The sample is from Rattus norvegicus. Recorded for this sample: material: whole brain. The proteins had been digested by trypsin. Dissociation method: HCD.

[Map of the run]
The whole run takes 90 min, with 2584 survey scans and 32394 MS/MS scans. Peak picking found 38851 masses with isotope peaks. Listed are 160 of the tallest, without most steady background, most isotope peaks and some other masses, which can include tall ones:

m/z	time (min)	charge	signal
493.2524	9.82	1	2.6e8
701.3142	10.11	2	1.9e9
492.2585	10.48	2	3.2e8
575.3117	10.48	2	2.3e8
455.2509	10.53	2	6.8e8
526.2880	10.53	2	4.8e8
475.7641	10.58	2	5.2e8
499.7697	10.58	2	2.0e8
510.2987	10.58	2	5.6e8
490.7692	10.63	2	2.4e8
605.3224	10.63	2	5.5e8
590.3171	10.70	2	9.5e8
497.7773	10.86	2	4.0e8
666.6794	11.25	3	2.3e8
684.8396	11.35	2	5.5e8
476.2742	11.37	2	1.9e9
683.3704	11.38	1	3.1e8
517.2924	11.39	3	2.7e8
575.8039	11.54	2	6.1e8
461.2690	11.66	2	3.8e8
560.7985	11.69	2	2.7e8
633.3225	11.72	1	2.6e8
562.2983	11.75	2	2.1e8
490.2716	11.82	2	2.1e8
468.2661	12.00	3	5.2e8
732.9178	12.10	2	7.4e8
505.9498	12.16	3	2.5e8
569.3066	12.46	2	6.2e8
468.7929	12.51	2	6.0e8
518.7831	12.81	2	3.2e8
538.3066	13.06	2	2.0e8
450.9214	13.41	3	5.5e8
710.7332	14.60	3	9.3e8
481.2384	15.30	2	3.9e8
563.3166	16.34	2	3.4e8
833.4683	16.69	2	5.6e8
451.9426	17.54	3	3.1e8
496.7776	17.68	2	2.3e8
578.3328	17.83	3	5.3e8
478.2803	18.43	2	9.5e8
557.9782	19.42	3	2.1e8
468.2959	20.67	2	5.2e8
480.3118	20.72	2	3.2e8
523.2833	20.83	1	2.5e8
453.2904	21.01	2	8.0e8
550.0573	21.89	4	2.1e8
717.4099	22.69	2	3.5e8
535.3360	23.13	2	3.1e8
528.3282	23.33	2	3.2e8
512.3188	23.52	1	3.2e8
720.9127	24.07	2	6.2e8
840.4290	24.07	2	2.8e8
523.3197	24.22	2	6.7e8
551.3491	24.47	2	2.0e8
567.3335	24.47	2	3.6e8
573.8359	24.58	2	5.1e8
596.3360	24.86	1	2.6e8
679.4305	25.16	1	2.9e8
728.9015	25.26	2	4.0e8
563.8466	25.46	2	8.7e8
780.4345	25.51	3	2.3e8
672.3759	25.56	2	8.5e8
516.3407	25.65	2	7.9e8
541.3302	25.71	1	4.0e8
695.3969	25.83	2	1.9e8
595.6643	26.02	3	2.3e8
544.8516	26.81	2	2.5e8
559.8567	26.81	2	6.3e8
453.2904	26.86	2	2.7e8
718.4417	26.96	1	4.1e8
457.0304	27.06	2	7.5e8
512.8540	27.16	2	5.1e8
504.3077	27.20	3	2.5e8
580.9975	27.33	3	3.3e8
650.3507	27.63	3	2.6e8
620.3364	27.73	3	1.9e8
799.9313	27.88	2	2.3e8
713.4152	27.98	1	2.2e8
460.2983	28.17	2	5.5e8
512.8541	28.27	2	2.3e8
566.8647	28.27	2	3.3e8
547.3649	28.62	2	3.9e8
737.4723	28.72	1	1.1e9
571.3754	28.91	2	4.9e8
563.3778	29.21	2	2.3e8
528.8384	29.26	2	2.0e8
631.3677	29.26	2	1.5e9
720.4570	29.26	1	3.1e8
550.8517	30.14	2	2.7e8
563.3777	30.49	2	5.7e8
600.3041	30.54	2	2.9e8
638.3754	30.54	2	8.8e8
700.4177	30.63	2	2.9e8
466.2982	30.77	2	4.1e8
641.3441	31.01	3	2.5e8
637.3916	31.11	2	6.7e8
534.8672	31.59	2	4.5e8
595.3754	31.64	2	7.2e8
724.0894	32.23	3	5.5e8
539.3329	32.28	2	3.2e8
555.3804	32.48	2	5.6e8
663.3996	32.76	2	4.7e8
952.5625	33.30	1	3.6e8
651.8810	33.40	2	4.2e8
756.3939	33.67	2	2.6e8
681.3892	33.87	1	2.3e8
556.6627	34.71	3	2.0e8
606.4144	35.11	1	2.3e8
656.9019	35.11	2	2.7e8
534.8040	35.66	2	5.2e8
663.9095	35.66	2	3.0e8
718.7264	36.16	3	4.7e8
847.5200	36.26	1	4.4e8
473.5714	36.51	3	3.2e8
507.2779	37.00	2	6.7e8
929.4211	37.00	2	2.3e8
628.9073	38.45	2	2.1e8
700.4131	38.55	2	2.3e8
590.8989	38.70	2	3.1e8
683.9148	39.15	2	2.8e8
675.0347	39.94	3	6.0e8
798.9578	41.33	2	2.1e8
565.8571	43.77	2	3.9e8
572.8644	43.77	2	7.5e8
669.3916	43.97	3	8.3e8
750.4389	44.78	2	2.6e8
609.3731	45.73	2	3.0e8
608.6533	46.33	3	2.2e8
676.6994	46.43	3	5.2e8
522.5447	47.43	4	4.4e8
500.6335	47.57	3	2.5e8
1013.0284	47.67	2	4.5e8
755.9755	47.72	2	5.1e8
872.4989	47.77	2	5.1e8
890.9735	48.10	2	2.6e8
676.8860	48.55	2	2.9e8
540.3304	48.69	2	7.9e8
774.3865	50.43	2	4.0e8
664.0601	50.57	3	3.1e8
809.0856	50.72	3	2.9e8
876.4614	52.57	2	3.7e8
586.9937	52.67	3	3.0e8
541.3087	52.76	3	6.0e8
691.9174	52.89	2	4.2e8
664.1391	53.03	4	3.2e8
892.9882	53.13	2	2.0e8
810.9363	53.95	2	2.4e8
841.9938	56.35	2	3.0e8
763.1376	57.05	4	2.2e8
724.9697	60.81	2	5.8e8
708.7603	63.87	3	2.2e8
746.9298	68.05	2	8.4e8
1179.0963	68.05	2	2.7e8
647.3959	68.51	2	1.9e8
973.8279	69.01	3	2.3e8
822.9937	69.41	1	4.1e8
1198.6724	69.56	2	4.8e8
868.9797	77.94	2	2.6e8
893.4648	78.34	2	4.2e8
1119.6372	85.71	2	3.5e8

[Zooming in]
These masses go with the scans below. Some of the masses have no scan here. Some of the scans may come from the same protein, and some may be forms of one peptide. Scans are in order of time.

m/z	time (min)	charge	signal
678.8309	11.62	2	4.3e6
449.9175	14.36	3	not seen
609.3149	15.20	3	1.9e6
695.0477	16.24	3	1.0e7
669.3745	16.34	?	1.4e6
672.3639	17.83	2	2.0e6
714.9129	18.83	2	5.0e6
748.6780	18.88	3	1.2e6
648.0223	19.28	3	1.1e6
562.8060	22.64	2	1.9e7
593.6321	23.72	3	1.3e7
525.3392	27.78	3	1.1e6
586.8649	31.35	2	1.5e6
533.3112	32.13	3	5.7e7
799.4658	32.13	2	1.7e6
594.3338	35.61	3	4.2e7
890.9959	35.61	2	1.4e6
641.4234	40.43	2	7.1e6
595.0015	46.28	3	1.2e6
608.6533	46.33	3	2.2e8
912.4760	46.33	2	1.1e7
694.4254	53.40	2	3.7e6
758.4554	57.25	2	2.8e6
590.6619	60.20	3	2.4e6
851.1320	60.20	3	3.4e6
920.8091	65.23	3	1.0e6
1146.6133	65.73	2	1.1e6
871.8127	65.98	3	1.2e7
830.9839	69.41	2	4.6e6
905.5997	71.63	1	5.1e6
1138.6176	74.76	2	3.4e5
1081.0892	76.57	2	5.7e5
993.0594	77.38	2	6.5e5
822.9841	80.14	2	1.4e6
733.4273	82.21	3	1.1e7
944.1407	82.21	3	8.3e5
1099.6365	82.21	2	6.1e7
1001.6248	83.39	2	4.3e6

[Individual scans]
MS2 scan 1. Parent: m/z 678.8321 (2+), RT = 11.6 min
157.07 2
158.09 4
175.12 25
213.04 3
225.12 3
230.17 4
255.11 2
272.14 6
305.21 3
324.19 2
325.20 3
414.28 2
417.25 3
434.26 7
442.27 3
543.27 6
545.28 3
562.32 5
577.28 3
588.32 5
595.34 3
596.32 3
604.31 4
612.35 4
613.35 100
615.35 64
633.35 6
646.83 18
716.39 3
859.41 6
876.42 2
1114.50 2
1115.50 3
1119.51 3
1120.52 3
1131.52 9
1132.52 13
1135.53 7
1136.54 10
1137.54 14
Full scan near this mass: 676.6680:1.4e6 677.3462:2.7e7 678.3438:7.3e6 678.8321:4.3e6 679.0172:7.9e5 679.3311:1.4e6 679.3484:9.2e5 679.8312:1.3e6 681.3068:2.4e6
Peak assignments: y1 +R (175.12) | y3 +LE (417.25) | y4 +C(cam) (577.28) | b1 +(tmtpro)-E (434.26) | b2 +Q (562.32) | b3 +A (633.35) | y1-NH3 (158.09) | y7-CH4SO (859.41) | b4-CH4SO (716.39) | b5-CH4SO (876.42) | prec-CH4SO^2 (646.83) | whole tag (305.21)
Ranked matches:
  (tmtpro)-EQAM(ox)C(cam)LER, 99%

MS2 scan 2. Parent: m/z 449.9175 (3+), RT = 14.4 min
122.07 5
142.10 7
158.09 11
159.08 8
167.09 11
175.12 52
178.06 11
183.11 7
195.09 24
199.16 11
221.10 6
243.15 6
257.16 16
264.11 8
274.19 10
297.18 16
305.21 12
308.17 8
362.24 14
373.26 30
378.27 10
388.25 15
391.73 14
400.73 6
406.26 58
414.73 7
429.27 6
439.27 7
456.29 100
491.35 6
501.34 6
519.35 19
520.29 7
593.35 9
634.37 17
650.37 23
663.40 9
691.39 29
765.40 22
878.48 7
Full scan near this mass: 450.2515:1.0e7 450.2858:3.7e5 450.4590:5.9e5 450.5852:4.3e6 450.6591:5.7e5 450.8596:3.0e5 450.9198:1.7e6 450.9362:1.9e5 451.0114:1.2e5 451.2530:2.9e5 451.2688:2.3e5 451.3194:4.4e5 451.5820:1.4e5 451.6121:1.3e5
Peak assignments: y1 +R (175.12) | y2 +V (274.19) | y3 +V (373.26) | y4 +M(ox) (520.29) | b1 +(tmtpro)-T (406.26) | b2 +L (519.35) | b3 +D (634.37) | b4 +G (691.39) | b5^2 +H (414.73) | y1-NH3 (158.09) | y2-NH3 (257.16) | y4-CH4SO (456.29) | y5-CH4SO (593.35) | y6-CH4SO (650.37) | y7-CH4SO (765.40) | y8-CH4SO (878.48) | b2-H2O (501.34) | a1 (378.27) | a2 (491.35) | a4 (663.40) | internal-GH-CO (167.09) | internal-GH (195.09) | whole tag (305.21)
Ranked matches:
  (tmtpro)-TLDGHM(ox)VVR, 99%

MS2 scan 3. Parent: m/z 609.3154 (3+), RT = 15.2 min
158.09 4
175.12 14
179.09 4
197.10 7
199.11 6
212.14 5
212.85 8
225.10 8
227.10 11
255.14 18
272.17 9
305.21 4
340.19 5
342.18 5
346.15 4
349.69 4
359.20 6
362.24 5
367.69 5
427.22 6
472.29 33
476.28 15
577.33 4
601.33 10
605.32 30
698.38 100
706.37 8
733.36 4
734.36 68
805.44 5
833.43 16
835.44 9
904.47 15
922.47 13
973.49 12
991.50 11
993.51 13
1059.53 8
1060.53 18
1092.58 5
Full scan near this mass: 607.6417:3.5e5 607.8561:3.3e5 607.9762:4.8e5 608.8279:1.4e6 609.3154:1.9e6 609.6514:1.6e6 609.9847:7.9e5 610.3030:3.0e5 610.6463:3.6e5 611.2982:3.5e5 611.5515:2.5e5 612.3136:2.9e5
Peak assignments: y1 +R (175.12) | y2 +P (272.17) | y3 +S (359.20) | y4 +L (472.29) | y5 +E (601.33) | y6 +P (698.38) | y6^2 (349.69) | y7 +H (835.44) | y8 +S (922.47) | y9 +A (993.51) | y10 +V (1092.58) | b1 +(tmtpro)-G (362.24) | b2 +N (476.28) | b3 +E (605.32) | b4 +E (734.36) | b5 +V (833.43) | b6 +A (904.47) | b7 +S (991.50) | y1-NH3 (158.09) | y2-NH3 (255.14) | y3-NH3 (342.18) | b7-H2O (973.49) | a3 (577.33) | a4 (706.37) | a5 (805.44) | internal-SH-CO (197.10) | internal-PE-CO (199.11) | internal-SH (225.10) | internal-PE (227.10) | internal-PEL (340.19) | internal-PELS (427.22) | whole tag (305.21)
Ranked matches:
  (tmtpro)-GNEEVASHPELSPR, 99%

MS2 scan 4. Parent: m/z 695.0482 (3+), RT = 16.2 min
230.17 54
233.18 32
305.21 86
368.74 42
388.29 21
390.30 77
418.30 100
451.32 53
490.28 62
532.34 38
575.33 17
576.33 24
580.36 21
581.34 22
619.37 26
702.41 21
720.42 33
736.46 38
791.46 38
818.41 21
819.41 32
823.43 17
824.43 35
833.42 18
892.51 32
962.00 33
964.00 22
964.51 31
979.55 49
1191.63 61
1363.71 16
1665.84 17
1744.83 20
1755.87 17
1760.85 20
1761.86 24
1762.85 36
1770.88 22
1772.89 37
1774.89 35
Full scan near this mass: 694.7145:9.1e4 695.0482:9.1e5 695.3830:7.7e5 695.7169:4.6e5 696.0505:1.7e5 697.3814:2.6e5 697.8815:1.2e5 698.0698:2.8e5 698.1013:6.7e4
Peak assignments: y1 +K(tmtpro) (451.32) | y2 +E (580.36) | y3 +R (736.46) | y3^2 (368.74) | y5 +QD (979.55) | y5^2 (490.28) | y7 +PD (1191.63) | y9 +AT (1363.71) | y12 +NST (1665.84) | y12^2 (833.42) | b1 +(tmtpro)-I (418.30) | b2 +N (532.34) | b3 +S (619.37) | b4 +T (720.42) | b5 +A (791.46) | b6 +T (892.51) | b4-H2O (702.41) | a1 (390.30) | whole tag (305.21)
Ranked matches:
  (tmtpro)-INSTATPDQDREK(tmtpro), 99%

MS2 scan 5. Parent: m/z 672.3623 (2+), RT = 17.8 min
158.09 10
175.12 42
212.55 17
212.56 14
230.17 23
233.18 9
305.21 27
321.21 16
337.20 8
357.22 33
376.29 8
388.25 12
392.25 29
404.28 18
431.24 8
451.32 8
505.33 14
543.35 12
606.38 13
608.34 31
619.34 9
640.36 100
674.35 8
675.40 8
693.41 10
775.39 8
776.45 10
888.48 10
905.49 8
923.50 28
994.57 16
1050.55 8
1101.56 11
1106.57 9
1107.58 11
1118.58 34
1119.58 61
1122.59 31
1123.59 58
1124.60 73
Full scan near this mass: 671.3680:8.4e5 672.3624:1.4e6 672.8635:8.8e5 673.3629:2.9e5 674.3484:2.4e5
Peak assignments: y1 +R (175.12) | b1 +(tmtpro)-S (392.25) | b2 +L (505.33) | b3 +T (606.38) | b4 +S (693.41) | b6 +TE (923.50) | y1-NH3 (158.09) | y3-CH4SO (357.22) | y6-CH4SO (674.35) | y7-CH4SO (775.39) | y8-CH4SO (888.48) | b4-H2O (675.40) | b5-H2O (776.45) | b6-H2O (905.49) | prec-CH4SO^2 (640.36) | whole tag (305.21)
Ranked matches:
  (tmtpro)-SLTSTEVM(ox)R, 99%

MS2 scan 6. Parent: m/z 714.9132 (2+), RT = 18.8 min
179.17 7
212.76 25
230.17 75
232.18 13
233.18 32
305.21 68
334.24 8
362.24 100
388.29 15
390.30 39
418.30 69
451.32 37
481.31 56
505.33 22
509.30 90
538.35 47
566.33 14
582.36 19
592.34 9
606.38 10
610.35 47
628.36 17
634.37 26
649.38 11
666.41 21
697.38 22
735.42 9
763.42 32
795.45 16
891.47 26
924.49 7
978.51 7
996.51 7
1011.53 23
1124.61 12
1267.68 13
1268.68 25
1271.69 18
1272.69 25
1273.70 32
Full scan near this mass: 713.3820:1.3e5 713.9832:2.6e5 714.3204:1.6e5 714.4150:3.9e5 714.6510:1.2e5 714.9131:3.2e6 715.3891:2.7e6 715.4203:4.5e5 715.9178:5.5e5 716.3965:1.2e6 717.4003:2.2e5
Peak assignments: y1 +K(tmtpro) (451.32) | y2 +S (538.35) | y3 +Q (666.41) | y4 +E (795.45) | y5 +E (924.49) | y6 +S (1011.53) | b1 +(tmtpro)-L (418.30) | b2 +S (505.33) | b3 +E (634.37) | b4 +E (763.42) | b5 +Q (891.47) | b6 +S (978.51) | y3-NH3 (649.38) | a1 (390.30) | a3 (606.38) | a4 (735.42) | whole tag (305.21)
Ranked matches:
  (tmtpro)-LSEEQSK(tmtpro), 99%

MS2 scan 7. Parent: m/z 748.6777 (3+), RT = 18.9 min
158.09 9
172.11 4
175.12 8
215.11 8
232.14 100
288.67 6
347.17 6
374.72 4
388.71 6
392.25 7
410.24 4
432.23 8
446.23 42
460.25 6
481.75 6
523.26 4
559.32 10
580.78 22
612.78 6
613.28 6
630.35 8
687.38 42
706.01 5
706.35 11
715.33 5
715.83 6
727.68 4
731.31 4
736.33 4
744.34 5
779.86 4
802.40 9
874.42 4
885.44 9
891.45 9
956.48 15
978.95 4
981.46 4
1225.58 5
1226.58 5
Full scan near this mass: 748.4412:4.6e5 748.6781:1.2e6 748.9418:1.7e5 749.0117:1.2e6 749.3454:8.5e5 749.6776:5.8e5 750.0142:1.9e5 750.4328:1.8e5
Peak assignments: y1 +R (175.12) | y2 +G (232.14) | y3 +D (347.17) | y4 +L (460.25) | y5 +V (559.32) | y6 +A (630.35) | y7 +G (687.38) | y8 +D (802.40) | b2^2 +(tmtpro)-RD (288.67) | b4^2 +AE (388.71) | b5 +D (891.45) | b5^2 (446.23) | b6^2 +A (481.75) | b8^2 +M(ox)D (612.78) | y1-NH3 (158.09) | y2-NH3 (215.11) | y9-CH4SO (885.44) | y10-CH4SO (956.48) | b5-NH3 (874.42) | b8^2 iso1 (613.28)
Ranked matches:
  (tmtpro)-RDAEDAM(ox)DAM(ox)DGAVLDGR, 99%

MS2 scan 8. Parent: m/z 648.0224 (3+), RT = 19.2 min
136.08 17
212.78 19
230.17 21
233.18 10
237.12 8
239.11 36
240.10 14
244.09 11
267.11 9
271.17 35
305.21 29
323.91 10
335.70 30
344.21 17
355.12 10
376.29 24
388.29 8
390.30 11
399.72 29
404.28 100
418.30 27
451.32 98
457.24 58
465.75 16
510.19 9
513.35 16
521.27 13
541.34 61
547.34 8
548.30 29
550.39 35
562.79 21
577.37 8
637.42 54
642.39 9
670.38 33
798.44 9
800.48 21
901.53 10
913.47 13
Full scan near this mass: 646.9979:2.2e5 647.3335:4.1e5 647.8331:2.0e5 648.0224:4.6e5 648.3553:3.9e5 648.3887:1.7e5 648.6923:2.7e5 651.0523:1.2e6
Peak assignments: y1 +K(tmtpro) (451.32) | y2 +V (550.39) | y3 +S (637.42) | y4 +Y (800.48) | y5 +T (901.53) | b1 +(tmtpro)-V (404.28) | b2 +H (541.34) | b2^2 (271.17) | b3 +E (670.38) | b3^2 (335.70) | b4 +Q (798.44) | b4^2 (399.72) | b5 +D (913.47) | b5^2 (457.24) | b6^2 +Q (521.27) | b7-H2O^2 (562.79) | a1 (376.29) | a2 (513.35) | a3 (642.39) | internal-HE-CO (239.11) | internal-QD (244.09) | internal-HE (267.11) | internal-HEQD (510.19) | imm(Y) (136.08) | whole tag (305.21)
Ranked matches:
  (tmtpro)-VHEQDQTYSVK(tmtpro), 99%

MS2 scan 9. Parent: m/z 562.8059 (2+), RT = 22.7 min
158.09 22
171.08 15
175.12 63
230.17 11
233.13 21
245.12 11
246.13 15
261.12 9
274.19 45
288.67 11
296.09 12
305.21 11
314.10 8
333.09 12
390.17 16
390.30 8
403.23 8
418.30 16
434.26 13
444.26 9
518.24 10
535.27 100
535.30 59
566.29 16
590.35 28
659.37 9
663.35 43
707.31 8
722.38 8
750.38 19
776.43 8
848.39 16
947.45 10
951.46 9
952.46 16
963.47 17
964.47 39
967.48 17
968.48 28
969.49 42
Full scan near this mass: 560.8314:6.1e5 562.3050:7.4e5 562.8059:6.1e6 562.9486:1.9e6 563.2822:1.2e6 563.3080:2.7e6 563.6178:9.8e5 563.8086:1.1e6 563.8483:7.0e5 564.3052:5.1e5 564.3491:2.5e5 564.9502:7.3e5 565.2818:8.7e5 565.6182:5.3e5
Peak assignments: y1 +R (175.12) | y4 +C(cam)IS (535.27) | y6 +GD (707.31) | b1 +(tmtpro)-L (418.30) | b3 +GD (590.35) | b4 +C(cam) (750.38) | y1-NH3 (158.09) | y2-NH3 (245.12) | y4-NH3 (518.24) | a1 (390.30) | a4 (722.38) | internal-GDC(cam) (333.09) | whole tag (305.21)
Ranked matches:
  (tmtpro)-LGDC(cam)ISR, 85%
  something unlisted, 15%

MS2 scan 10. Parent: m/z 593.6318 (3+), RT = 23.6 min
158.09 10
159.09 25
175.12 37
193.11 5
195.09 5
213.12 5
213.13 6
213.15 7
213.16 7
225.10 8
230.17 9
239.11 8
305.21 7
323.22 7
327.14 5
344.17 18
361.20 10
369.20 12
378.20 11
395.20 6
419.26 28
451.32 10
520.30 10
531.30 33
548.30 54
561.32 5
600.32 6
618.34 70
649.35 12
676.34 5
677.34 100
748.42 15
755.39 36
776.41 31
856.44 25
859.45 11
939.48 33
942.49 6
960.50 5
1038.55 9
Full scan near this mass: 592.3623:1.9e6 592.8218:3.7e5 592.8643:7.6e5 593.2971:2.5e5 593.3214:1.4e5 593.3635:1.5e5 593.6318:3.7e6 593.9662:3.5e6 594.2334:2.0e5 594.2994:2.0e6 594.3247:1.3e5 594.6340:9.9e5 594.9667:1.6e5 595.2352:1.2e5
Peak assignments: y1 +R (175.12) | y2 +W (361.20) | y4 +GL (531.30) | y5 +S (618.34) | y6 +H (755.39) | y6^2 (378.20) | y7 +T (856.44) | b1 +(tmtpro)-N (419.26) | b2 +E (548.30) | b3 +E (677.34) | b4 +V (776.41) | y1-NH3 (158.09) | y2-NH3 (344.17) | y5-H2O (600.32) | y6-H2O^2 (369.20) | y8-CH4SO (939.48) | y9-CH4SO (1038.55) | b5-CH4SO (859.45) | b6-CH4SO (960.50) | a2 (520.30) | a3 (649.35) | a4 (748.42) | internal-HS (225.10) | internal-TH (239.11) | internal-HSGL (395.20) | imm(W) (159.09) | whole tag (305.21)
Ranked matches:
  (tmtpro)-NEEVM(ox)THSGLWR, 99%

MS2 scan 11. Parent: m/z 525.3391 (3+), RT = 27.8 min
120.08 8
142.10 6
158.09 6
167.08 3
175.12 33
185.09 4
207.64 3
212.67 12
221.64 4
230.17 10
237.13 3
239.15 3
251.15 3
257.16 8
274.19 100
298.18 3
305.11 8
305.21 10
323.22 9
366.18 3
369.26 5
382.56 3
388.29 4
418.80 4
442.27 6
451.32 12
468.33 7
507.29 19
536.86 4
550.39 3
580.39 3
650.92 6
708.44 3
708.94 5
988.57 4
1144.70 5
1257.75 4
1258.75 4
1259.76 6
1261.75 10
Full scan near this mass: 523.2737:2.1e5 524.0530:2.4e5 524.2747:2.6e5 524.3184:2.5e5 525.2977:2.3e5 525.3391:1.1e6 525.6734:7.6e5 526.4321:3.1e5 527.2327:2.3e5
Peak assignments: y1 +R (175.12) | y2 +V (274.19) | b1^2 +(tmtpro)-K(tmtpro) (369.26) | b2^2 +V (418.80) | b3^2 +V (468.33) | b4^2 +H (536.86) | b6^2 +LD (650.92) | y1-NH3 (158.09) | y2-NH3 (257.16) | internal-VH (237.13) | internal-HL (251.15) | internal-HLD (366.18) | whole tag (305.21)
Ranked matches:
  (tmtpro)-K(tmtpro)VVHLDVR, 99%

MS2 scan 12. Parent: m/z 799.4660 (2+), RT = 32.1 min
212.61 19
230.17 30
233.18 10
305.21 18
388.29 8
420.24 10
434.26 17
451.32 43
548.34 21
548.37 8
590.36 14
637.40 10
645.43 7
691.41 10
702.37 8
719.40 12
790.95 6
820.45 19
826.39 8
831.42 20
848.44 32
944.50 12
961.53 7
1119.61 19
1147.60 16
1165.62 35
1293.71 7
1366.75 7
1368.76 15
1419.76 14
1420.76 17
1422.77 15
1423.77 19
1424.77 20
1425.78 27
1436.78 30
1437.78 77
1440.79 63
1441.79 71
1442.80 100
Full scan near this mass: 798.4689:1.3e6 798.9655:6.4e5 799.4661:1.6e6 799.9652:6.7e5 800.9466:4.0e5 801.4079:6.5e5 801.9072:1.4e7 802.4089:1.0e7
Peak assignments: y1 +K(tmtpro) (451.32) | y2 +W (637.40) | b1 +(tmtpro)-E (434.26) | b2 +R (590.36) | b3 +E (719.40) | b4 +E (848.44) | b5 +L (961.53) | b6 +W (1147.60) | b3-NH3 (702.37) | b4-NH3 (831.42) | b5-NH3 (944.50) | a3 (691.41) | a4 (820.45) | a6 (1119.61) | prec-NH3^2 (790.95) | whole tag (305.21)
Ranked matches:
  (tmtpro)-EREELWK(tmtpro), 99%

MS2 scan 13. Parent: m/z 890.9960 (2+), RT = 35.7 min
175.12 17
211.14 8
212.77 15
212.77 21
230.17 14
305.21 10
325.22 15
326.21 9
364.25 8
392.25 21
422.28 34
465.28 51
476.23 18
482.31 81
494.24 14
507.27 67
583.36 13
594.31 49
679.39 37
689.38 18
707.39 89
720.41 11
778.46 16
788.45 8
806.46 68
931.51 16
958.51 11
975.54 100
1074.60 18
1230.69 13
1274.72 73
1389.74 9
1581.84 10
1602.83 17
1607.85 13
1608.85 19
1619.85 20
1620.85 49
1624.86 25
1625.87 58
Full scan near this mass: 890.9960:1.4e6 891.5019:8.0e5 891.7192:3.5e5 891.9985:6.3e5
Peak assignments: y1 +R (175.12) | y4 +PPI (482.31) | y5 +T (583.36) | y6 +H (720.41) | y9 +PGT (975.54) | y10 +V (1074.60) | y12 +SL (1274.72) | y13 +D (1389.74) | b1 +(tmtpro)-S (392.25) | b2 +D (507.27) | b3 +S (594.31) | b4 +L (707.39) | b5 +V (806.46) | y4-NH3 (465.28) | y9-NH3 (958.51) | b4-H2O (689.38) | b5-H2O (788.45) | a1 (364.25) | a4 (679.39) | a5 (778.46) | internal-PI (211.14) | internal-PGTHT (494.24) | whole tag (305.21)
Ranked matches:
  (tmtpro)-SDSLVPGTHTPPIR, 99%

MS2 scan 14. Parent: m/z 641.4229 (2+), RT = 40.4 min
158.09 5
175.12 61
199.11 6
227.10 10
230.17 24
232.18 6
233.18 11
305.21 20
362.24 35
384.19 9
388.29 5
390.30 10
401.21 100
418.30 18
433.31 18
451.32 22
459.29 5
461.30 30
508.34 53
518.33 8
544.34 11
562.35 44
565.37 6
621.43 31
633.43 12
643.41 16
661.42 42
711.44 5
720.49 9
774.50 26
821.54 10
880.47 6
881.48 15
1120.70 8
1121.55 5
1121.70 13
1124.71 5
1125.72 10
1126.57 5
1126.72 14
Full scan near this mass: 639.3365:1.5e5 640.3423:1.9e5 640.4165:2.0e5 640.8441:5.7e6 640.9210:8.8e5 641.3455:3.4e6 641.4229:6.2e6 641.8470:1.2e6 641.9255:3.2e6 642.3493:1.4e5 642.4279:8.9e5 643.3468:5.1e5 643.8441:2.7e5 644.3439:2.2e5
Peak assignments: y1 +K(tmtpro) (451.32) | y2 +G (508.34) | y3 +I (621.43) | y4 +V (720.49) | y5 +T (821.54) | b1 +(tmtpro)-G (362.24) | b2 +V (461.30) | b3 +T (562.35) | b4 +V (661.42) | b5 +I (774.50) | b3-H2O (544.34) | b4-H2O (643.41) | a2 (433.31) | a4 (633.43) | whole tag (305.21)
Ranked matches:
  (tmtpro)-GVTVIGK(tmtpro), 99%

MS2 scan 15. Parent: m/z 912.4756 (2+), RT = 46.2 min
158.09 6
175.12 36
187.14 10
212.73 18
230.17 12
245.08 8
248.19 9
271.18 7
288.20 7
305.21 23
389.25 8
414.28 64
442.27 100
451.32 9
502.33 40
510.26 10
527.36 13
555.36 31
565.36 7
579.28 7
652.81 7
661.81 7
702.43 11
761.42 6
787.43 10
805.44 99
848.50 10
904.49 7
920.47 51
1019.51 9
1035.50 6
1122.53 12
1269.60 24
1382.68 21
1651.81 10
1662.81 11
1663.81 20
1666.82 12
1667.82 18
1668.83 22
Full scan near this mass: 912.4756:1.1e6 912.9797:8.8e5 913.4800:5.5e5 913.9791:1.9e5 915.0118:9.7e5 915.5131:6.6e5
Peak assignments: y1 +R (175.12) | y2 +I (288.20) | y3 +T (389.25) | y4 +L (502.33) | y7 +SSE (805.44) | y8 +D (920.47) | y9 +D (1035.50) | y10 +S (1122.53) | y11 +F (1269.60) | y12 +I (1382.68) | b1 +(tmtpro)-H (442.27) | b2 +I (555.36) | b3 +F (702.43) | b5 +SD (904.49) | b6 +D (1019.51) | b6^2 (510.26) | b9^2 +SSE (661.81) | y1-NH3 (158.09) | y2-NH3 (271.18) | y7-H2O (787.43) | b9-H2O^2 (652.81) | a1 (414.28) | a2 (527.36) | whole tag (305.21)
Ranked matches:
  (tmtpro)-HIFSDDSSELTIR, 99%

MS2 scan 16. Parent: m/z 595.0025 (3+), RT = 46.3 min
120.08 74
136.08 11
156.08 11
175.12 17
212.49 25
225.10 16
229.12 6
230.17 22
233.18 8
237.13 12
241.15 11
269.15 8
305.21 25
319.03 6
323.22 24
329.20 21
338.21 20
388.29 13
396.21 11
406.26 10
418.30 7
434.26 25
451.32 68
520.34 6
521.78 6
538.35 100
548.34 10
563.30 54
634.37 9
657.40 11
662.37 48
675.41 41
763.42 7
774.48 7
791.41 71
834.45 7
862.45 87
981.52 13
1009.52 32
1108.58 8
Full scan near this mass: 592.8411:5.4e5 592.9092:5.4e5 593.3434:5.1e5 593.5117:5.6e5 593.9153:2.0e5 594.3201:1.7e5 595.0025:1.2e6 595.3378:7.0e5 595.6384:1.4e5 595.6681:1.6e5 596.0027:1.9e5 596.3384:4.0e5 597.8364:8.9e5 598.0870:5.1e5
Peak assignments: y1 +K(tmtpro) (451.32) | y2 +S (538.35) | y3 +H (675.41) | y3^2 (338.21) | y4 +V (774.48) | b1 +(tmtpro)-E (434.26) | b2 +E (563.30) | b3 +V (662.37) | b4 +E (791.41) | b5 +A (862.45) | b6 +F (1009.52) | b7 +V (1108.58) | y2-H2O (520.34) | y3-H2O (657.40) | y3-H2O^2 (329.20) | a1 (406.26) | a3 (634.37) | a4 (763.42) | a5 (834.45) | a6 (981.52) | internal-HS (225.10) | internal-EV (229.12) | internal-VH (237.13) | imm(F) (120.08) | whole tag (305.21)
Ranked matches:
  (tmtpro)-EEVEAFVHSK(tmtpro), 99%

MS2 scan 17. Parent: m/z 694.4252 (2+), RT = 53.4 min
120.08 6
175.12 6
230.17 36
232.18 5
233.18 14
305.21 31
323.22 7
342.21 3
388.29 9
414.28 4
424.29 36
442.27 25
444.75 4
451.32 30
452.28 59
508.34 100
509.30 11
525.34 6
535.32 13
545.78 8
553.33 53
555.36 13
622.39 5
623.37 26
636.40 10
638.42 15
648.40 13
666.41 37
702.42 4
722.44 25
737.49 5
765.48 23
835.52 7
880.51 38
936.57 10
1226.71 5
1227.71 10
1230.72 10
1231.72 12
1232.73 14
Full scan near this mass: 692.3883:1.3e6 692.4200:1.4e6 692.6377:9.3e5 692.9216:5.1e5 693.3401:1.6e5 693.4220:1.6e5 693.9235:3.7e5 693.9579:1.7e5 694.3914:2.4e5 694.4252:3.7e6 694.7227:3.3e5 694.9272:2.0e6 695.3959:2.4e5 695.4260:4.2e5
Peak assignments: y1 +K(tmtpro) (451.32) | y2 +G (508.34) | y3 +D (623.37) | y4 +V (722.44) | y5 +I (835.52) | y6 +T (936.57) | b1 +(tmtpro)-F (452.28) | b2 +T (553.33) | b3 +I (666.41) | b4 +V (765.48) | b5 +D (880.51) | b2-H2O (535.32) | b3-H2O (648.40) | a1 (424.29) | a2 (525.34) | a3 (638.42) | a4 (737.49) | imm(F) (120.08) | whole tag (305.21)
Ranked matches:
  (tmtpro)-FTIVDGK(tmtpro), 99%

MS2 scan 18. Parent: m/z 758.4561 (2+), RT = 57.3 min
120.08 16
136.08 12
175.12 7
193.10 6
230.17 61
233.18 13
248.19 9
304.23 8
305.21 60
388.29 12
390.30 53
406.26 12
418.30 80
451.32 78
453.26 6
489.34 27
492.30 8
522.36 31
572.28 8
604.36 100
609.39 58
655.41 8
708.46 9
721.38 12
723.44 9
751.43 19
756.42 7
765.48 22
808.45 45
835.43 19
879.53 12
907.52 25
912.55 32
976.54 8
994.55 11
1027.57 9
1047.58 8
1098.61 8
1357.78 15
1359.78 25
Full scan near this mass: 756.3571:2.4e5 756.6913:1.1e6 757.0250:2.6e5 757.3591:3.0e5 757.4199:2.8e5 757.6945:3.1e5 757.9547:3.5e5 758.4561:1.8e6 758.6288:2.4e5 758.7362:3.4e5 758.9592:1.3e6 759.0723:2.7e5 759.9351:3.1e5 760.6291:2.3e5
Peak assignments: y1 +K(tmtpro) (451.32) | y2 +A (522.36) | y3 +S (609.39) | y4 +V (708.46) | y5 +G (765.48) | y6 +F (912.55) | y7 +D (1027.57) | y8 +A (1098.61) | b1 +(tmtpro)-L (418.30) | b2 +A (489.34) | b3 +D (604.36) | b4 +F (751.43) | b5 +G (808.45) | b6 +V (907.52) | b7 +S (994.55) | b7-H2O (976.54) | b8-H2O (1047.58) | a1 (390.30) | a4 (723.44) | a6 (879.53) | imm(F) (120.08) | whole tag (305.21)
Ranked matches:
  (tmtpro)-LADFGVSAK(tmtpro), 99%

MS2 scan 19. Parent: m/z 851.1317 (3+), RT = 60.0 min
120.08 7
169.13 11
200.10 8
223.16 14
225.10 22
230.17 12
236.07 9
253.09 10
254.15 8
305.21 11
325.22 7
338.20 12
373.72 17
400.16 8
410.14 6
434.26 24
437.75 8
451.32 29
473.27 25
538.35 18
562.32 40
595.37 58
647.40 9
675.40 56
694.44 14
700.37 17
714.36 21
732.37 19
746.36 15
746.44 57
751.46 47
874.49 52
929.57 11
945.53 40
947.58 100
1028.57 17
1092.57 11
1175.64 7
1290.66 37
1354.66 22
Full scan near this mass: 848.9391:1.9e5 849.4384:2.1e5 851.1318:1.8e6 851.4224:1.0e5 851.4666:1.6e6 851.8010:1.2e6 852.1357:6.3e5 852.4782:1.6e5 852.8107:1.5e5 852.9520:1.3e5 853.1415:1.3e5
Peak assignments: y1 +K(tmtpro) (451.32) | y2 +S (538.35) | y3 +G (595.37) | y4 +V (694.44) | y5 +G (751.46) | y7 +PV (947.58) | b1 +(tmtpro)-E (434.26) | b2 +Q (562.32) | b3 +L (675.40) | b4 +A (746.44) | b5 +Q (874.49) | b6 +A (945.53) | b7 +M(ox) (1092.57) | b9 +FD (1354.66) | b10^2 +H (746.36) | y7-H2O (929.57) | b7-CH4SO (1028.57) | b8-CH4SO (1175.64) | b9-CH4SO (1290.66) | a3 (647.40) | internal-AQ (200.10) | internal-DH-CO (225.10) | internal-DH (253.09) | internal-PVG (254.15) | internal-FDH (400.16) | internal-M(ox)FD (410.14) | imm(F) (120.08) | whole tag (305.21)
Ranked matches:
  (tmtpro)-EQLAQAM(ox)FDHIPVGVGSK(tmtpro), 99%

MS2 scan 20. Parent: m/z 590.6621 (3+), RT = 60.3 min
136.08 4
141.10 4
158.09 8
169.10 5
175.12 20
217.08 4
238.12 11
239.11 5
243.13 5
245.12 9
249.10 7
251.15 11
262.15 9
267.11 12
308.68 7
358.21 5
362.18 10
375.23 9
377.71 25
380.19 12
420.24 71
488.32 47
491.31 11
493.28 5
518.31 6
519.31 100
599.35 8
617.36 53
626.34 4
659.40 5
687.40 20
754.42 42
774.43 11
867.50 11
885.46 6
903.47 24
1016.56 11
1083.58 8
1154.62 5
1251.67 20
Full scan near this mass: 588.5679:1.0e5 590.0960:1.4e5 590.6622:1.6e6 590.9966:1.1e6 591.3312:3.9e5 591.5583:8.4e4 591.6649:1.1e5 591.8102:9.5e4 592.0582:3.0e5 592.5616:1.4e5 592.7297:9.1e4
Peak assignments: y1 +R (175.12) | y2 +S (262.15) | y3 +L (375.23) | y4 +L (488.32) | y5 +E (617.36) | y6 +H (754.42) | y6^2 (377.71) | y7 +L (867.50) | y9 +SE (1083.58) | y10 +A (1154.62) | y11 +P (1251.67) | y11^2 (626.34) | b1 +(tmtpro)-D (420.24) | b2 +V (519.31) | b4 +PA (687.40) | b5 +S (774.43) | b6 +E (903.47) | b7 +L (1016.56) | y1-NH3 (158.09) | y2-NH3 (245.12) | y3-NH3 (358.21) | y5-H2O (599.35) | b6-H2O (885.46) | a2 (491.31) | a4 (659.40) | internal-PA-CO (141.10) | internal-PA (169.10) | internal-SE (217.08) | internal-HE-CO (239.11) | internal-EL (243.13) | internal-HE-H2O (249.10) | internal-LH (251.15) | internal-HE (267.11) | internal-ELH-H2O (362.18) | internal-ELH (380.19) | internal-LHEL (493.28)
Ranked matches:
  (tmtpro)-DVPASELHELLSR, 99%

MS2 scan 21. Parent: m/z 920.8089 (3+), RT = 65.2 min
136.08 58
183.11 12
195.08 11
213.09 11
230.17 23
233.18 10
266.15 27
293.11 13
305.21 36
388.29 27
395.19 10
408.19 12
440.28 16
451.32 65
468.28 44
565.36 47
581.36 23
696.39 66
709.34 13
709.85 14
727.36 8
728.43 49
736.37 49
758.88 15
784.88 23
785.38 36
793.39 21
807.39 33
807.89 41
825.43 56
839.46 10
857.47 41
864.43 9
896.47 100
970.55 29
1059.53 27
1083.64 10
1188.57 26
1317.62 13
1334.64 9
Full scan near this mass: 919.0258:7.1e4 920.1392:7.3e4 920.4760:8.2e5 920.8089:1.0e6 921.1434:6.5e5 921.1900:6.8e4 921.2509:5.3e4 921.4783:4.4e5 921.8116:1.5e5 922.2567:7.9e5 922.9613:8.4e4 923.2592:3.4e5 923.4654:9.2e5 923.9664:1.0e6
Peak assignments: y1 +K(tmtpro) (451.32) | y2 +N (565.36) | y3 +Y (728.43) | y4 +E (857.47) | y5 +I (970.55) | y6 +I (1083.64) | b1 +(tmtpro)-Y (468.28) | b2 +L (581.36) | b3 +D (696.39) | b4 +E (825.43) | b5 +A (896.47) | b6 +Y (1059.53) | b7 +E (1188.57) | b8 +E (1317.62) | y4-H2O (839.46) | a1 (440.28) | internal-YE (293.11) | imm(Y) (136.08) | whole tag (305.21)
Ranked matches:
  (tmtpro)-YLDEAYEEM(ox)VNIIEYNK(tmtpro), 90%

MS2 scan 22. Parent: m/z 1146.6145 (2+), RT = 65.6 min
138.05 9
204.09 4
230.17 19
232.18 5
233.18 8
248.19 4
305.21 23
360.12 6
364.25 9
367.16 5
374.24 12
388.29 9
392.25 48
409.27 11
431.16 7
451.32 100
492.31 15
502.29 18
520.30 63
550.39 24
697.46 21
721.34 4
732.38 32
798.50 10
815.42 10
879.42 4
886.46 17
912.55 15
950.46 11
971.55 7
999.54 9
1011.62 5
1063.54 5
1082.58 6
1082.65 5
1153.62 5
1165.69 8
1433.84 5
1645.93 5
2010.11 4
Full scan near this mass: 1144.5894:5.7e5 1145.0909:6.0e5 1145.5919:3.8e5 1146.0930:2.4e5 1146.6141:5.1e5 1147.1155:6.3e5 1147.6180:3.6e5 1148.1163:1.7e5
Peak assignments: y1 +K(tmtpro) (451.32) | y2 +V (550.39) | y3 +F (697.46) | y4 +T (798.50) | y5 +N (912.55) | y6 +V (1011.62) | y7 +A (1082.65) | b1 +(tmtpro)-S (392.25) | b2 +Q (520.30) | b4 +PD (732.38) | b5 +M(ox) (879.42) | b6 +A (950.46) | b7 +I (1063.54) | y8-CH4SO (1165.69) | b2-H2O (502.29) | b5-CH4SO (815.42) | b6-CH4SO (886.46) | b7-CH4SO (999.54) | a1 (364.25) | a2 (492.31) | internal-PDM(ox) (360.12) | internal-PDM(ox)A (431.16) | whole tag (305.21)
Ranked matches:
  (tmtpro)-SQPDM(ox)AIM(ox)AVNTFVK(tmtpro), 99%

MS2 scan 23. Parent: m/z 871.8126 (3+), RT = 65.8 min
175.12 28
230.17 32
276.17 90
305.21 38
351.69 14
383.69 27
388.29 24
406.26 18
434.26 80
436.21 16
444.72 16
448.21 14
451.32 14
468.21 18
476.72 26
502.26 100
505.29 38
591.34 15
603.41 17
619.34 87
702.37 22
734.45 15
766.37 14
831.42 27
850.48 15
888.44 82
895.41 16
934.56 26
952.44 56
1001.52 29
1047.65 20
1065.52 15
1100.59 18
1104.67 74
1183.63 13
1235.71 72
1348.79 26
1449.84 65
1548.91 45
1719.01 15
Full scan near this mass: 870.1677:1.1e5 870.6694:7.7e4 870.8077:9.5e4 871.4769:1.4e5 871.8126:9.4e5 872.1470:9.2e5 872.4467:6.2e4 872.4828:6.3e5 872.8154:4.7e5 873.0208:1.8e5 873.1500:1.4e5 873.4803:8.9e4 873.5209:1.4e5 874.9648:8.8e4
Peak assignments: y1 +R (175.12) | y2 +T (276.17) | y4 +PE (502.26) | y5 +K(tmtpro) (934.56) | y6 +L (1047.65) | y7 +G (1104.67) | y8 +M (1235.71) | y9 +I (1348.79) | y10 +T (1449.84) | y11 +V (1548.91) | y13 +GI (1719.01) | b1 +(tmtpro)-E (434.26) | b2 +A (505.29) | b3 +N (619.34) | b4 +M(ox) (766.37) | b5 +E (895.41) | b6 +G (952.44) | b7 +I (1065.52) | b4-CH4SO (702.37) | b5-CH4SO (831.42) | b6-CH4SO (888.44) | b7-CH4SO (1001.52) | b8-CH4SO (1100.59) | a1 (406.26) | a3 (591.34) | prec-CH4SO^3 (850.48) | internal-GLK(tmtpro) (603.41) | internal-MGLK(tmtpro) (734.45) | whole tag (305.21)
Ranked matches:
  (tmtpro)-EANM(ox)EGIVTIMGLK(tmtpro)PETR, 99%

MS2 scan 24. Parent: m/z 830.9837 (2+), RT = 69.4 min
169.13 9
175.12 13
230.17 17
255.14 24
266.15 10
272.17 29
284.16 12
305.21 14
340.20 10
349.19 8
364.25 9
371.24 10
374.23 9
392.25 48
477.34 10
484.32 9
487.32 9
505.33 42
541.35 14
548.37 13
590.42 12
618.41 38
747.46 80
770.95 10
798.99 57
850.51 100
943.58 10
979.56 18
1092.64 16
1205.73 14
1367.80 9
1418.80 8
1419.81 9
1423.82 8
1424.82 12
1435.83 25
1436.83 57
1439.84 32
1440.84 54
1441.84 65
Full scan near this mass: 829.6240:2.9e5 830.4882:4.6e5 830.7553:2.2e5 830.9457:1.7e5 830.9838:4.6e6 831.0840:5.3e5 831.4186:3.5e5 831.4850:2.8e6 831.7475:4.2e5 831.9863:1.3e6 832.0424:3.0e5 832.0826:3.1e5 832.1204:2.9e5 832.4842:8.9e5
Peak assignments: y1 +R (175.12) | y2 +P (272.17) | y3 +V (371.24) | y4 +I (484.32) | b1 +(tmtpro)-S (392.25) | b2 +L (505.33) | b3 +I (618.41) | b4 +E (747.46) | b6 +PV (943.58) | y2-NH3 (255.14) | y8-CH4SO (850.51) | y9-CH4SO (979.56) | y10-CH4SO (1092.64) | y11-CH4SO (1205.73) | b2-H2O (487.32) | a1 (364.25) | a2 (477.34) | a3 (590.42) | prec-CH4SO^2 (798.99) | internal-PVS-H2O (266.15) | internal-PVS (284.16) | whole tag (305.21)
Ranked matches:
  (tmtpro)-SLIEPVSM(ox)IVPR, 99%

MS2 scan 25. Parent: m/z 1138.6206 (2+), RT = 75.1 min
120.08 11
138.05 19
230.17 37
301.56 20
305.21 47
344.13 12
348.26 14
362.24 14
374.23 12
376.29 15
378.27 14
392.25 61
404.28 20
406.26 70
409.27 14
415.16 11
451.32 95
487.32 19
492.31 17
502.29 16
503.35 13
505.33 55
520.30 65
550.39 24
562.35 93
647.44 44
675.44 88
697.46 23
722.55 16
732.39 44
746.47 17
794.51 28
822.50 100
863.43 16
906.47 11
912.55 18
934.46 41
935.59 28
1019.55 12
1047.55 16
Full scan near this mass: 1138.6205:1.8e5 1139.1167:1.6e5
Compared with scan 22, the neutral mass is about 15.99 Da lighter. Shared peaks include scan 22's b1, b2, b4, y1, y2, y3 and y5. Shifted by that mass: scan 22's b5 to 863.43, b6 to 934.46, b7 to 1047.55.
Peak assignments: y1 +K(tmtpro) (451.32) | y2 +V (550.39) | y3 +F (697.46) | y5 +NT (912.55) | b1 +(tmtpro)-S (392.25) | b2 +Q (520.30) | b4 +PD (732.39) | b5 +M (863.43) | b6 +A (934.46) | b7 +I (1047.55) | b2-H2O (502.29) | a2 (492.31) | a6 (906.47) | a7 (1019.55) | internal-PDM (344.13) | internal-PDMA (415.16) | imm(F) (120.08) | whole tag (305.21)
Ranked matches:
  (tmtpro)-SQPDMAIM(ox)AVNTFVK(tmtpro), 99%

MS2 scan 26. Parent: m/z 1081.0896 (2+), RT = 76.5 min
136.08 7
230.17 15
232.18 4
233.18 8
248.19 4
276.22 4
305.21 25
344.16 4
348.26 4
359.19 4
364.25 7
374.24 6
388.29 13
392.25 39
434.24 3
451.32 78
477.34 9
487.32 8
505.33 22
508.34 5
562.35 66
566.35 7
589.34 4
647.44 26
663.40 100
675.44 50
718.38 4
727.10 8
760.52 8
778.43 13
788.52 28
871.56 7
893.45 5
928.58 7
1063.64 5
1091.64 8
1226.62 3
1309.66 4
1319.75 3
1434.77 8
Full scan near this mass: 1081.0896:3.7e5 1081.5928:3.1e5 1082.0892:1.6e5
Peak assignments: y1 +K(tmtpro) (451.32) | y2 +D (566.35) | y3 +P (663.40) | y4 +D (778.43) | y5 +D (893.45) | y8 +GYI (1226.62) | b1 +(tmtpro)-S (392.25) | b2 +L (505.33) | b3 +G (562.35) | b4 +I (675.44) | b5 +I (788.52) | y9-CH4SO (1309.66) | b2-H2O (487.32) | b6-CH4SO (871.56) | b7-CH4SO (928.58) | b8-CH4SO (1091.64) | b10-CH4SO (1319.75) | b11-CH4SO (1434.77) | a1 (364.25) | a2 (477.34) | a4 (647.44) | a5 (760.52) | imm(Y) (136.08) | whole tag (305.21)
Ranked matches:
  (tmtpro)-SLGIIM(ox)GYIDDPDK(tmtpro), 99%

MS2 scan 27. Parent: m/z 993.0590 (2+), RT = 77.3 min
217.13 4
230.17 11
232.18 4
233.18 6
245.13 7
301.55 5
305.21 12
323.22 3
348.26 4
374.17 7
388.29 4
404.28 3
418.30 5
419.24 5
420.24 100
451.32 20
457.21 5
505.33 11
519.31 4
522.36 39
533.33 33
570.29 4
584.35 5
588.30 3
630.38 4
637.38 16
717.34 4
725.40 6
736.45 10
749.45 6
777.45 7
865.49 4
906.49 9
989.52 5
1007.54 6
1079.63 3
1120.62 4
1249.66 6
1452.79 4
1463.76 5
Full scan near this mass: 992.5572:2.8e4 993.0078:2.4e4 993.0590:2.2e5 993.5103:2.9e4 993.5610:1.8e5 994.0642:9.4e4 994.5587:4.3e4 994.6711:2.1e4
Peak assignments: y1 +K(tmtpro) (451.32) | y2 +A (522.36) | y3 +D (637.38) | y4 +V (736.45) | y5 +E (865.49) | y7 +TL (1079.63) | y10 +PFE (1452.79) | b1 +(tmtpro)-D (420.24) | b2 +L (533.33) | b3 +P (630.38) | b4 +F (777.45) | b5 +E (906.49) | b6 +T (1007.54) | b7 +L (1120.62) | b8 +E (1249.66) | b10 +VD (1463.76) | b6-H2O (989.52) | a2 (505.33) | a4 (749.45) | internal-PF-CO (217.13) | internal-PF (245.13) | internal-PFE (374.17) | internal-PFETL (588.30) | internal-PFETLE (717.34) | whole tag (305.21)
Ranked matches:
  (tmtpro)-DLPFETLEVDAK(tmtpro), 99%

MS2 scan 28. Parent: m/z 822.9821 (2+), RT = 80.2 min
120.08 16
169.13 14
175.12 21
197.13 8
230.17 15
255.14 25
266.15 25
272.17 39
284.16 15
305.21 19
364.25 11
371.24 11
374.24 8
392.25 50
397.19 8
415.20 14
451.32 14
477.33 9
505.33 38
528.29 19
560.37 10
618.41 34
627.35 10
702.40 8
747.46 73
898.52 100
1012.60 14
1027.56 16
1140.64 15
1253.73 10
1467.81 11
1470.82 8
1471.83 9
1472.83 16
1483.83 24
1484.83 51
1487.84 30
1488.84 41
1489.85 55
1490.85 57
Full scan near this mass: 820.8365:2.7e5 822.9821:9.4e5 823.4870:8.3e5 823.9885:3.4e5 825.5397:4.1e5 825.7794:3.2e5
Compared with scan 24, this peptide measures about 16.00 Da lighter. The peaks in common include that scan's b1, b2, b3, b4, y1, y2 and y3.
Peak assignments: y1 +R (175.12) | y2 +P (272.17) | y3 +V (371.24) | y6 +SMI (702.40) | y8 +PV (898.52) | y9 +E (1027.56) | y10 +I (1140.64) | y11 +L (1253.73) | b1 +(tmtpro)-S (392.25) | b2 +L (505.33) | b3 +I (618.41) | b4 +E (747.46) | y2-NH3 (255.14) | b7-H2O (1012.60) | a1 (364.25) | a2 (477.33) | internal-PV-CO (169.13) | internal-PV (197.13) | internal-PVS-H2O (266.15) | internal-PVS (284.16) | internal-PVSM (415.20) | internal-PVSMI (528.29) | internal-PVSMIV (627.35) | whole tag (305.21)
Ranked matches:
  (tmtpro)-SLIEPVSMIVPR, 90%

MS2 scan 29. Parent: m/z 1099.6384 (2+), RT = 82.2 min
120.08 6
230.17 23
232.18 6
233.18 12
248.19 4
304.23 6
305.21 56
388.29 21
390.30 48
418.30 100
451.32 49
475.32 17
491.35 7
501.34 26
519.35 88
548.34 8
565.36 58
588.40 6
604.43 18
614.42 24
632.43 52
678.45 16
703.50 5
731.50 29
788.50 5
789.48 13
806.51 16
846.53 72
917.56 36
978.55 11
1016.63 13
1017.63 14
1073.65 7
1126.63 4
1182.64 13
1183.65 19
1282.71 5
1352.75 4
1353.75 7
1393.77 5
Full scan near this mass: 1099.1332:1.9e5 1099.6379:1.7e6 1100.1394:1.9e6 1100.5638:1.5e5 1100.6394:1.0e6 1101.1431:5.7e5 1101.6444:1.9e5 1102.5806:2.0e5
Peak assignments: y1 +K(tmtpro) (451.32) | y2 +N (565.36) | y3 +I (678.45) | y4 +Q (806.51) | y6 +GD (978.55) | y8 +GF (1182.64) | y10 +AV (1352.75) | b1 +(tmtpro)-L (418.30) | b2 +T (519.35) | b3 +I (632.43) | b4 +V (731.50) | b5 +D (846.53) | b6 +A (917.56) | b7 +V (1016.63) | b8 +G (1073.65) | y2-NH3 (548.34) | y4-H2O (788.50) | y4-NH3 (789.48) | b2-H2O (501.34) | b3-H2O (614.42) | a1 (390.30) | a2 (491.35) | a3 (604.43) | a4 (703.50) | imm(F) (120.08) | whole tag (305.21) | b7 iso1 (1017.63) | y8 iso1 (1183.65)
Ranked matches:
  (tmtpro)-LTIVDAVGFGDQINK(tmtpro), 99%

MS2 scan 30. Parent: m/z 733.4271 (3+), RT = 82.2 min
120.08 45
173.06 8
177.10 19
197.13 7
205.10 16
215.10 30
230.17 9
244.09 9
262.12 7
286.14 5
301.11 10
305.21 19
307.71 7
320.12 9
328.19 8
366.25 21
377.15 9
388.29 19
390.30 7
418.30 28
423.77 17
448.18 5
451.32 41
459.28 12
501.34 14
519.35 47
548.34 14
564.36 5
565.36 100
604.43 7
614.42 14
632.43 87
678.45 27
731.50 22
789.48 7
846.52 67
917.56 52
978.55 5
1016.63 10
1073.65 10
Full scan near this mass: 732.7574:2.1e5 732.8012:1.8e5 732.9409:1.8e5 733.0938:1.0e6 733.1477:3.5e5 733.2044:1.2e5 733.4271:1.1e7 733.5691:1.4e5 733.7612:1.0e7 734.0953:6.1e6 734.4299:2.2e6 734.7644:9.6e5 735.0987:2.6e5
Same neutral mass as scan 29, in a different charge state and at about the same time. Recurring here: scan 29's b5, b6, b7, b8, y1, y2, y3 and y6.
Peak assignments: y1 +K(tmtpro) (451.32) | y2 +N (565.36) | y3 +I (678.45) | y6 +GDQ (978.55) | b1 +(tmtpro)-L (418.30) | b2 +T (519.35) | b3 +I (632.43) | b4 +V (731.50) | b5 +D (846.52) | b6 +A (917.56) | b7 +V (1016.63) | b8 +G (1073.65) | y2-NH3 (548.34) | y4-NH3 (789.48) | b2-H2O (501.34) | b3-H2O (614.42) | a1 (390.30) | a3 (604.43) | internal-GD (173.06) | internal-GF-CO (177.10) | internal-GF (205.10) | internal-VD (215.10) | internal-DQ (244.09) | internal-GFG (262.12) | internal-VDA (286.14) | internal-GDQ (301.11) | internal-FGD (320.12) | internal-IVD (328.19) | internal-GFGD (377.15) | internal-FGDQ (448.18) | imm(F) (120.08) | whole tag (305.21)
Ranked matches:
  (tmtpro)-LTIVDAVGFGDQINK(tmtpro), 99%

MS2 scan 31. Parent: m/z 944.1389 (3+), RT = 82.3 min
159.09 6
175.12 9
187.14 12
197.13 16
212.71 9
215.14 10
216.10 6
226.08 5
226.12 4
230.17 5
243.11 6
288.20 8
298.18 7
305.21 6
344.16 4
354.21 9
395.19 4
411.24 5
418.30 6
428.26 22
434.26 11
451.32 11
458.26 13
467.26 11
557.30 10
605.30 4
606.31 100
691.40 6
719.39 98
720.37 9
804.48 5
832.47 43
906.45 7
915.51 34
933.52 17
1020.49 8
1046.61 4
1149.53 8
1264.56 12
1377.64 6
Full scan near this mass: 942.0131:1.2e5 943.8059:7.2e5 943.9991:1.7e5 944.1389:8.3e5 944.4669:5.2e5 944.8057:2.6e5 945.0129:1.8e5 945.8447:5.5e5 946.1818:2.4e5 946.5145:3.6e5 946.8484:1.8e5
Peak assignments: y1 +R (175.12) | y2 +L (288.20) | b1 +(tmtpro)-E (434.26) | b3 +GD (606.31) | b4 +I (719.39) | b5 +I (832.47) | b6 +T (933.52) | b7 +L (1046.61) | y4-CH4SO (428.26) | y5-CH4SO (557.30) | y6-CH4SO (720.37) | y7-CH4SO (906.45) | y8-CH4SO (1020.49) | y9-CH4SO (1149.53) | y10-CH4SO (1264.56) | y11-CH4SO (1377.64) | b6-H2O (915.51) | a4 (691.40) | a5 (804.48) | internal-IT-CO (187.14) | internal-IT-H2O (197.13) | internal-IT (215.14) | internal-TN (216.10) | internal-NQ (243.11) | internal-TNQ (344.16) | imm(W) (159.09) | whole tag (305.21)
Ranked matches:
  (tmtpro)-EGDIITLTNQIDENWYEGM(ox)LR, 85%
  something unlisted, 15%

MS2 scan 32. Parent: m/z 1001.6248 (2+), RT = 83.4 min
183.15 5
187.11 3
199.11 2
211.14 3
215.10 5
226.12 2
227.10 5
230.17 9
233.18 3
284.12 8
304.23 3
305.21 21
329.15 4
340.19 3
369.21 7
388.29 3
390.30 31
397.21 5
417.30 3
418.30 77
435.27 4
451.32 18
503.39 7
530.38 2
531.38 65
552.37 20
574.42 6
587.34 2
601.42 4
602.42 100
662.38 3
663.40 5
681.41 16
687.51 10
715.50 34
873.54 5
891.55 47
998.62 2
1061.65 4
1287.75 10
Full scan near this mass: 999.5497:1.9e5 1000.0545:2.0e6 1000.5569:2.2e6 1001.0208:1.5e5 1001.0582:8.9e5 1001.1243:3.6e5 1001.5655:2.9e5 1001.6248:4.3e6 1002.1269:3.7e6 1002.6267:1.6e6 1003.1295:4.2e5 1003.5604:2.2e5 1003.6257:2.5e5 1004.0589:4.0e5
Peak assignments: y1 +K(tmtpro) (451.32) | y2 +T (552.37) | y3 +E (681.41) | y5 +PI (891.55) | y7 +GI (1061.65) | y9 +PE (1287.75) | b1 +(tmtpro)-L (418.30) | b2 +I (531.38) | b3 +A (602.42) | b4 +I (715.50) | b7 +PEG (998.62) | y3-H2O (663.40) | y5-H2O (873.54) | y8-NH3^2 (587.34) | a1 (390.30) | a2 (503.39) | a3 (574.42) | a4 (687.51) | internal-IP-CO (183.15) | internal-PE-CO (199.11) | internal-IP (211.14) | internal-PE (227.10) | internal-PEG (284.12) | internal-IPE (340.19) | internal-IPEG (397.21) | whole tag (305.21)
Ranked matches:
  (tmtpro)-LIAIPEGIPIETK(tmtpro), 99%

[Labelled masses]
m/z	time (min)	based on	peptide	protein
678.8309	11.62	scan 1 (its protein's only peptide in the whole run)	(tmtpro)-EQAM(ox)C(cam)LER	Adcyap1r1 (rests on one peptide)
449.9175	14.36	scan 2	(tmtpro)-TLDGHM(ox)VVR	Ncam1
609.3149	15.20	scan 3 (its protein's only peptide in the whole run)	(tmtpro)-GNEEVASHPELSPR	Las1l (rests on one peptide)
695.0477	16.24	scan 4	(tmtpro)-INSTATPDQDREK(tmtpro)	Slk
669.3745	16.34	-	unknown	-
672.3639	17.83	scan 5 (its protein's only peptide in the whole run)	(tmtpro)-SLTSTEVM(ox)R	Dzank1 (rests on one peptide)
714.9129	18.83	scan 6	(tmtpro)-LSEEQSK(tmtpro)	Ttc9
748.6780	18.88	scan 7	(tmtpro)-RDAEDAM(ox)DAM(ox)DGAVLDGR	Srsf2
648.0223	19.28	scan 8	(tmtpro)-VHEQDQTYSVK(tmtpro)	Peg3
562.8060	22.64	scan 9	(tmtpro)-LGDC(cam)ISR	Alcam
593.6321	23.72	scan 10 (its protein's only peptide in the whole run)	(tmtpro)-NEEVM(ox)THSGLWR	Cacng3 (or a close relative) (rests on one peptide)
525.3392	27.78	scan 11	(tmtpro)-K(tmtpro)VVHLDVR	Aifm1
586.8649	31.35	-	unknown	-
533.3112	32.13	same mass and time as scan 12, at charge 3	(tmtpro)-EREELWK(tmtpro)	a variant or close relative of Ppp2r5b
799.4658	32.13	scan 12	(tmtpro)-EREELWK(tmtpro)	a variant or close relative of Ppp2r5b
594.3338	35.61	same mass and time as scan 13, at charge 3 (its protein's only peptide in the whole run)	(tmtpro)-SDSLVPGTHTPPIR	Phactr1 (rests on one peptide)
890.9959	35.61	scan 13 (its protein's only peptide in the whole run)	(tmtpro)-SDSLVPGTHTPPIR	Phactr1 (rests on one peptide)
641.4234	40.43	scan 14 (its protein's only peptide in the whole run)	(tmtpro)-GVTVIGK(tmtpro)	Trappc13 (rests on one peptide)
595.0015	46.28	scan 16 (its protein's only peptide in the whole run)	(tmtpro)-EEVEAFVHSK(tmtpro)	Carns1 (rests on one peptide)
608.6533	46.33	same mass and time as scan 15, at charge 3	(tmtpro)-HIFSDDSSELTIR	Ncam1
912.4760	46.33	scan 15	(tmtpro)-HIFSDDSSELTIR	Ncam1
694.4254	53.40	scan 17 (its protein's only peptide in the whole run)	(tmtpro)-FTIVDGK(tmtpro)	Spg7 (rests on one peptide)
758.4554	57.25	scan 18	(tmtpro)-LADFGVSAK(tmtpro)	Slk (or a close relative)
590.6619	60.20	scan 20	(tmtpro)-DVPASELHELLSR	Ppp2r5b
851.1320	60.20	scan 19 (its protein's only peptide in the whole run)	(tmtpro)-EQLAQAM(ox)FDHIPVGVGSK(tmtpro)	Rtcb (rests on one peptide)
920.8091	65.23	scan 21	(tmtpro)-YLDEAYEEM(ox)VNIIEYNK(tmtpro)	Mtmr9
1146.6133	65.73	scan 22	(tmtpro)-SQPDM(ox)AIM(ox)AVNTFVK(tmtpro)	Ap1b1
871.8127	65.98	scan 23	(tmtpro)-EANM(ox)EGIVTIMGLK(tmtpro)PETR	Ncam1
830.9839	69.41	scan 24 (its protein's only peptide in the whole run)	(tmtpro)-SLIEPVSM(ox)IVPR	Coro2a (rests on one peptide)
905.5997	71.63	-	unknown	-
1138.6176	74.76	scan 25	(tmtpro)-SQPDMAIM(ox)AVNTFVK(tmtpro)	Ap1b1
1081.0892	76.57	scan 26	(tmtpro)-SLGIIM(ox)GYIDDPDK(tmtpro)	Relch
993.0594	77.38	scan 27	(tmtpro)-DLPFETLEVDAK(tmtpro)	Mrpl39
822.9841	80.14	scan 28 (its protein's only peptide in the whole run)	(tmtpro)-SLIEPVSMIVPR	Coro2a (rests on one peptide)
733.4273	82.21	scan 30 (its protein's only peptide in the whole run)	(tmtpro)-LTIVDAVGFGDQINK(tmtpro)	Septin8 (rests on one peptide)
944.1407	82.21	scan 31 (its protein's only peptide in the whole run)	(tmtpro)-EGDIITLTNQIDENWYEGM(ox)LR	Sh3gl3 (rests on one peptide)
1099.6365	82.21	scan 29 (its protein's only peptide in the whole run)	(tmtpro)-LTIVDAVGFGDQINK(tmtpro)	Septin8 (rests on one peptide)
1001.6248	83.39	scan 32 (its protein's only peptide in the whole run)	(tmtpro)-LIAIPEGIPIETK(tmtpro)	Lingo2 (rests on one peptide)

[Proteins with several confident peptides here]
- Scans 2, 15 and 23: 3 peptides of Neural cell adhesion molecule 1 (Ncam1, P13596). These scans cover residues 264-276, 365-373 and 565-582 of its 858 residues.
- Scans 4 and 18: 2 peptides of STE20-like serine/threonine-protein kinase (Slk, O08815). These scans cover residues 171-179 and 1060-1072 of its 1206 residues. 1 of the peptides could also come from a close relative.
- Scans 12 and 20: 2 peptides of Serine/threonine-protein phosphatase 2A 56 kDa regulatory subunit beta isoform (Ppp2r5b, Q80W83) or of its close relatives.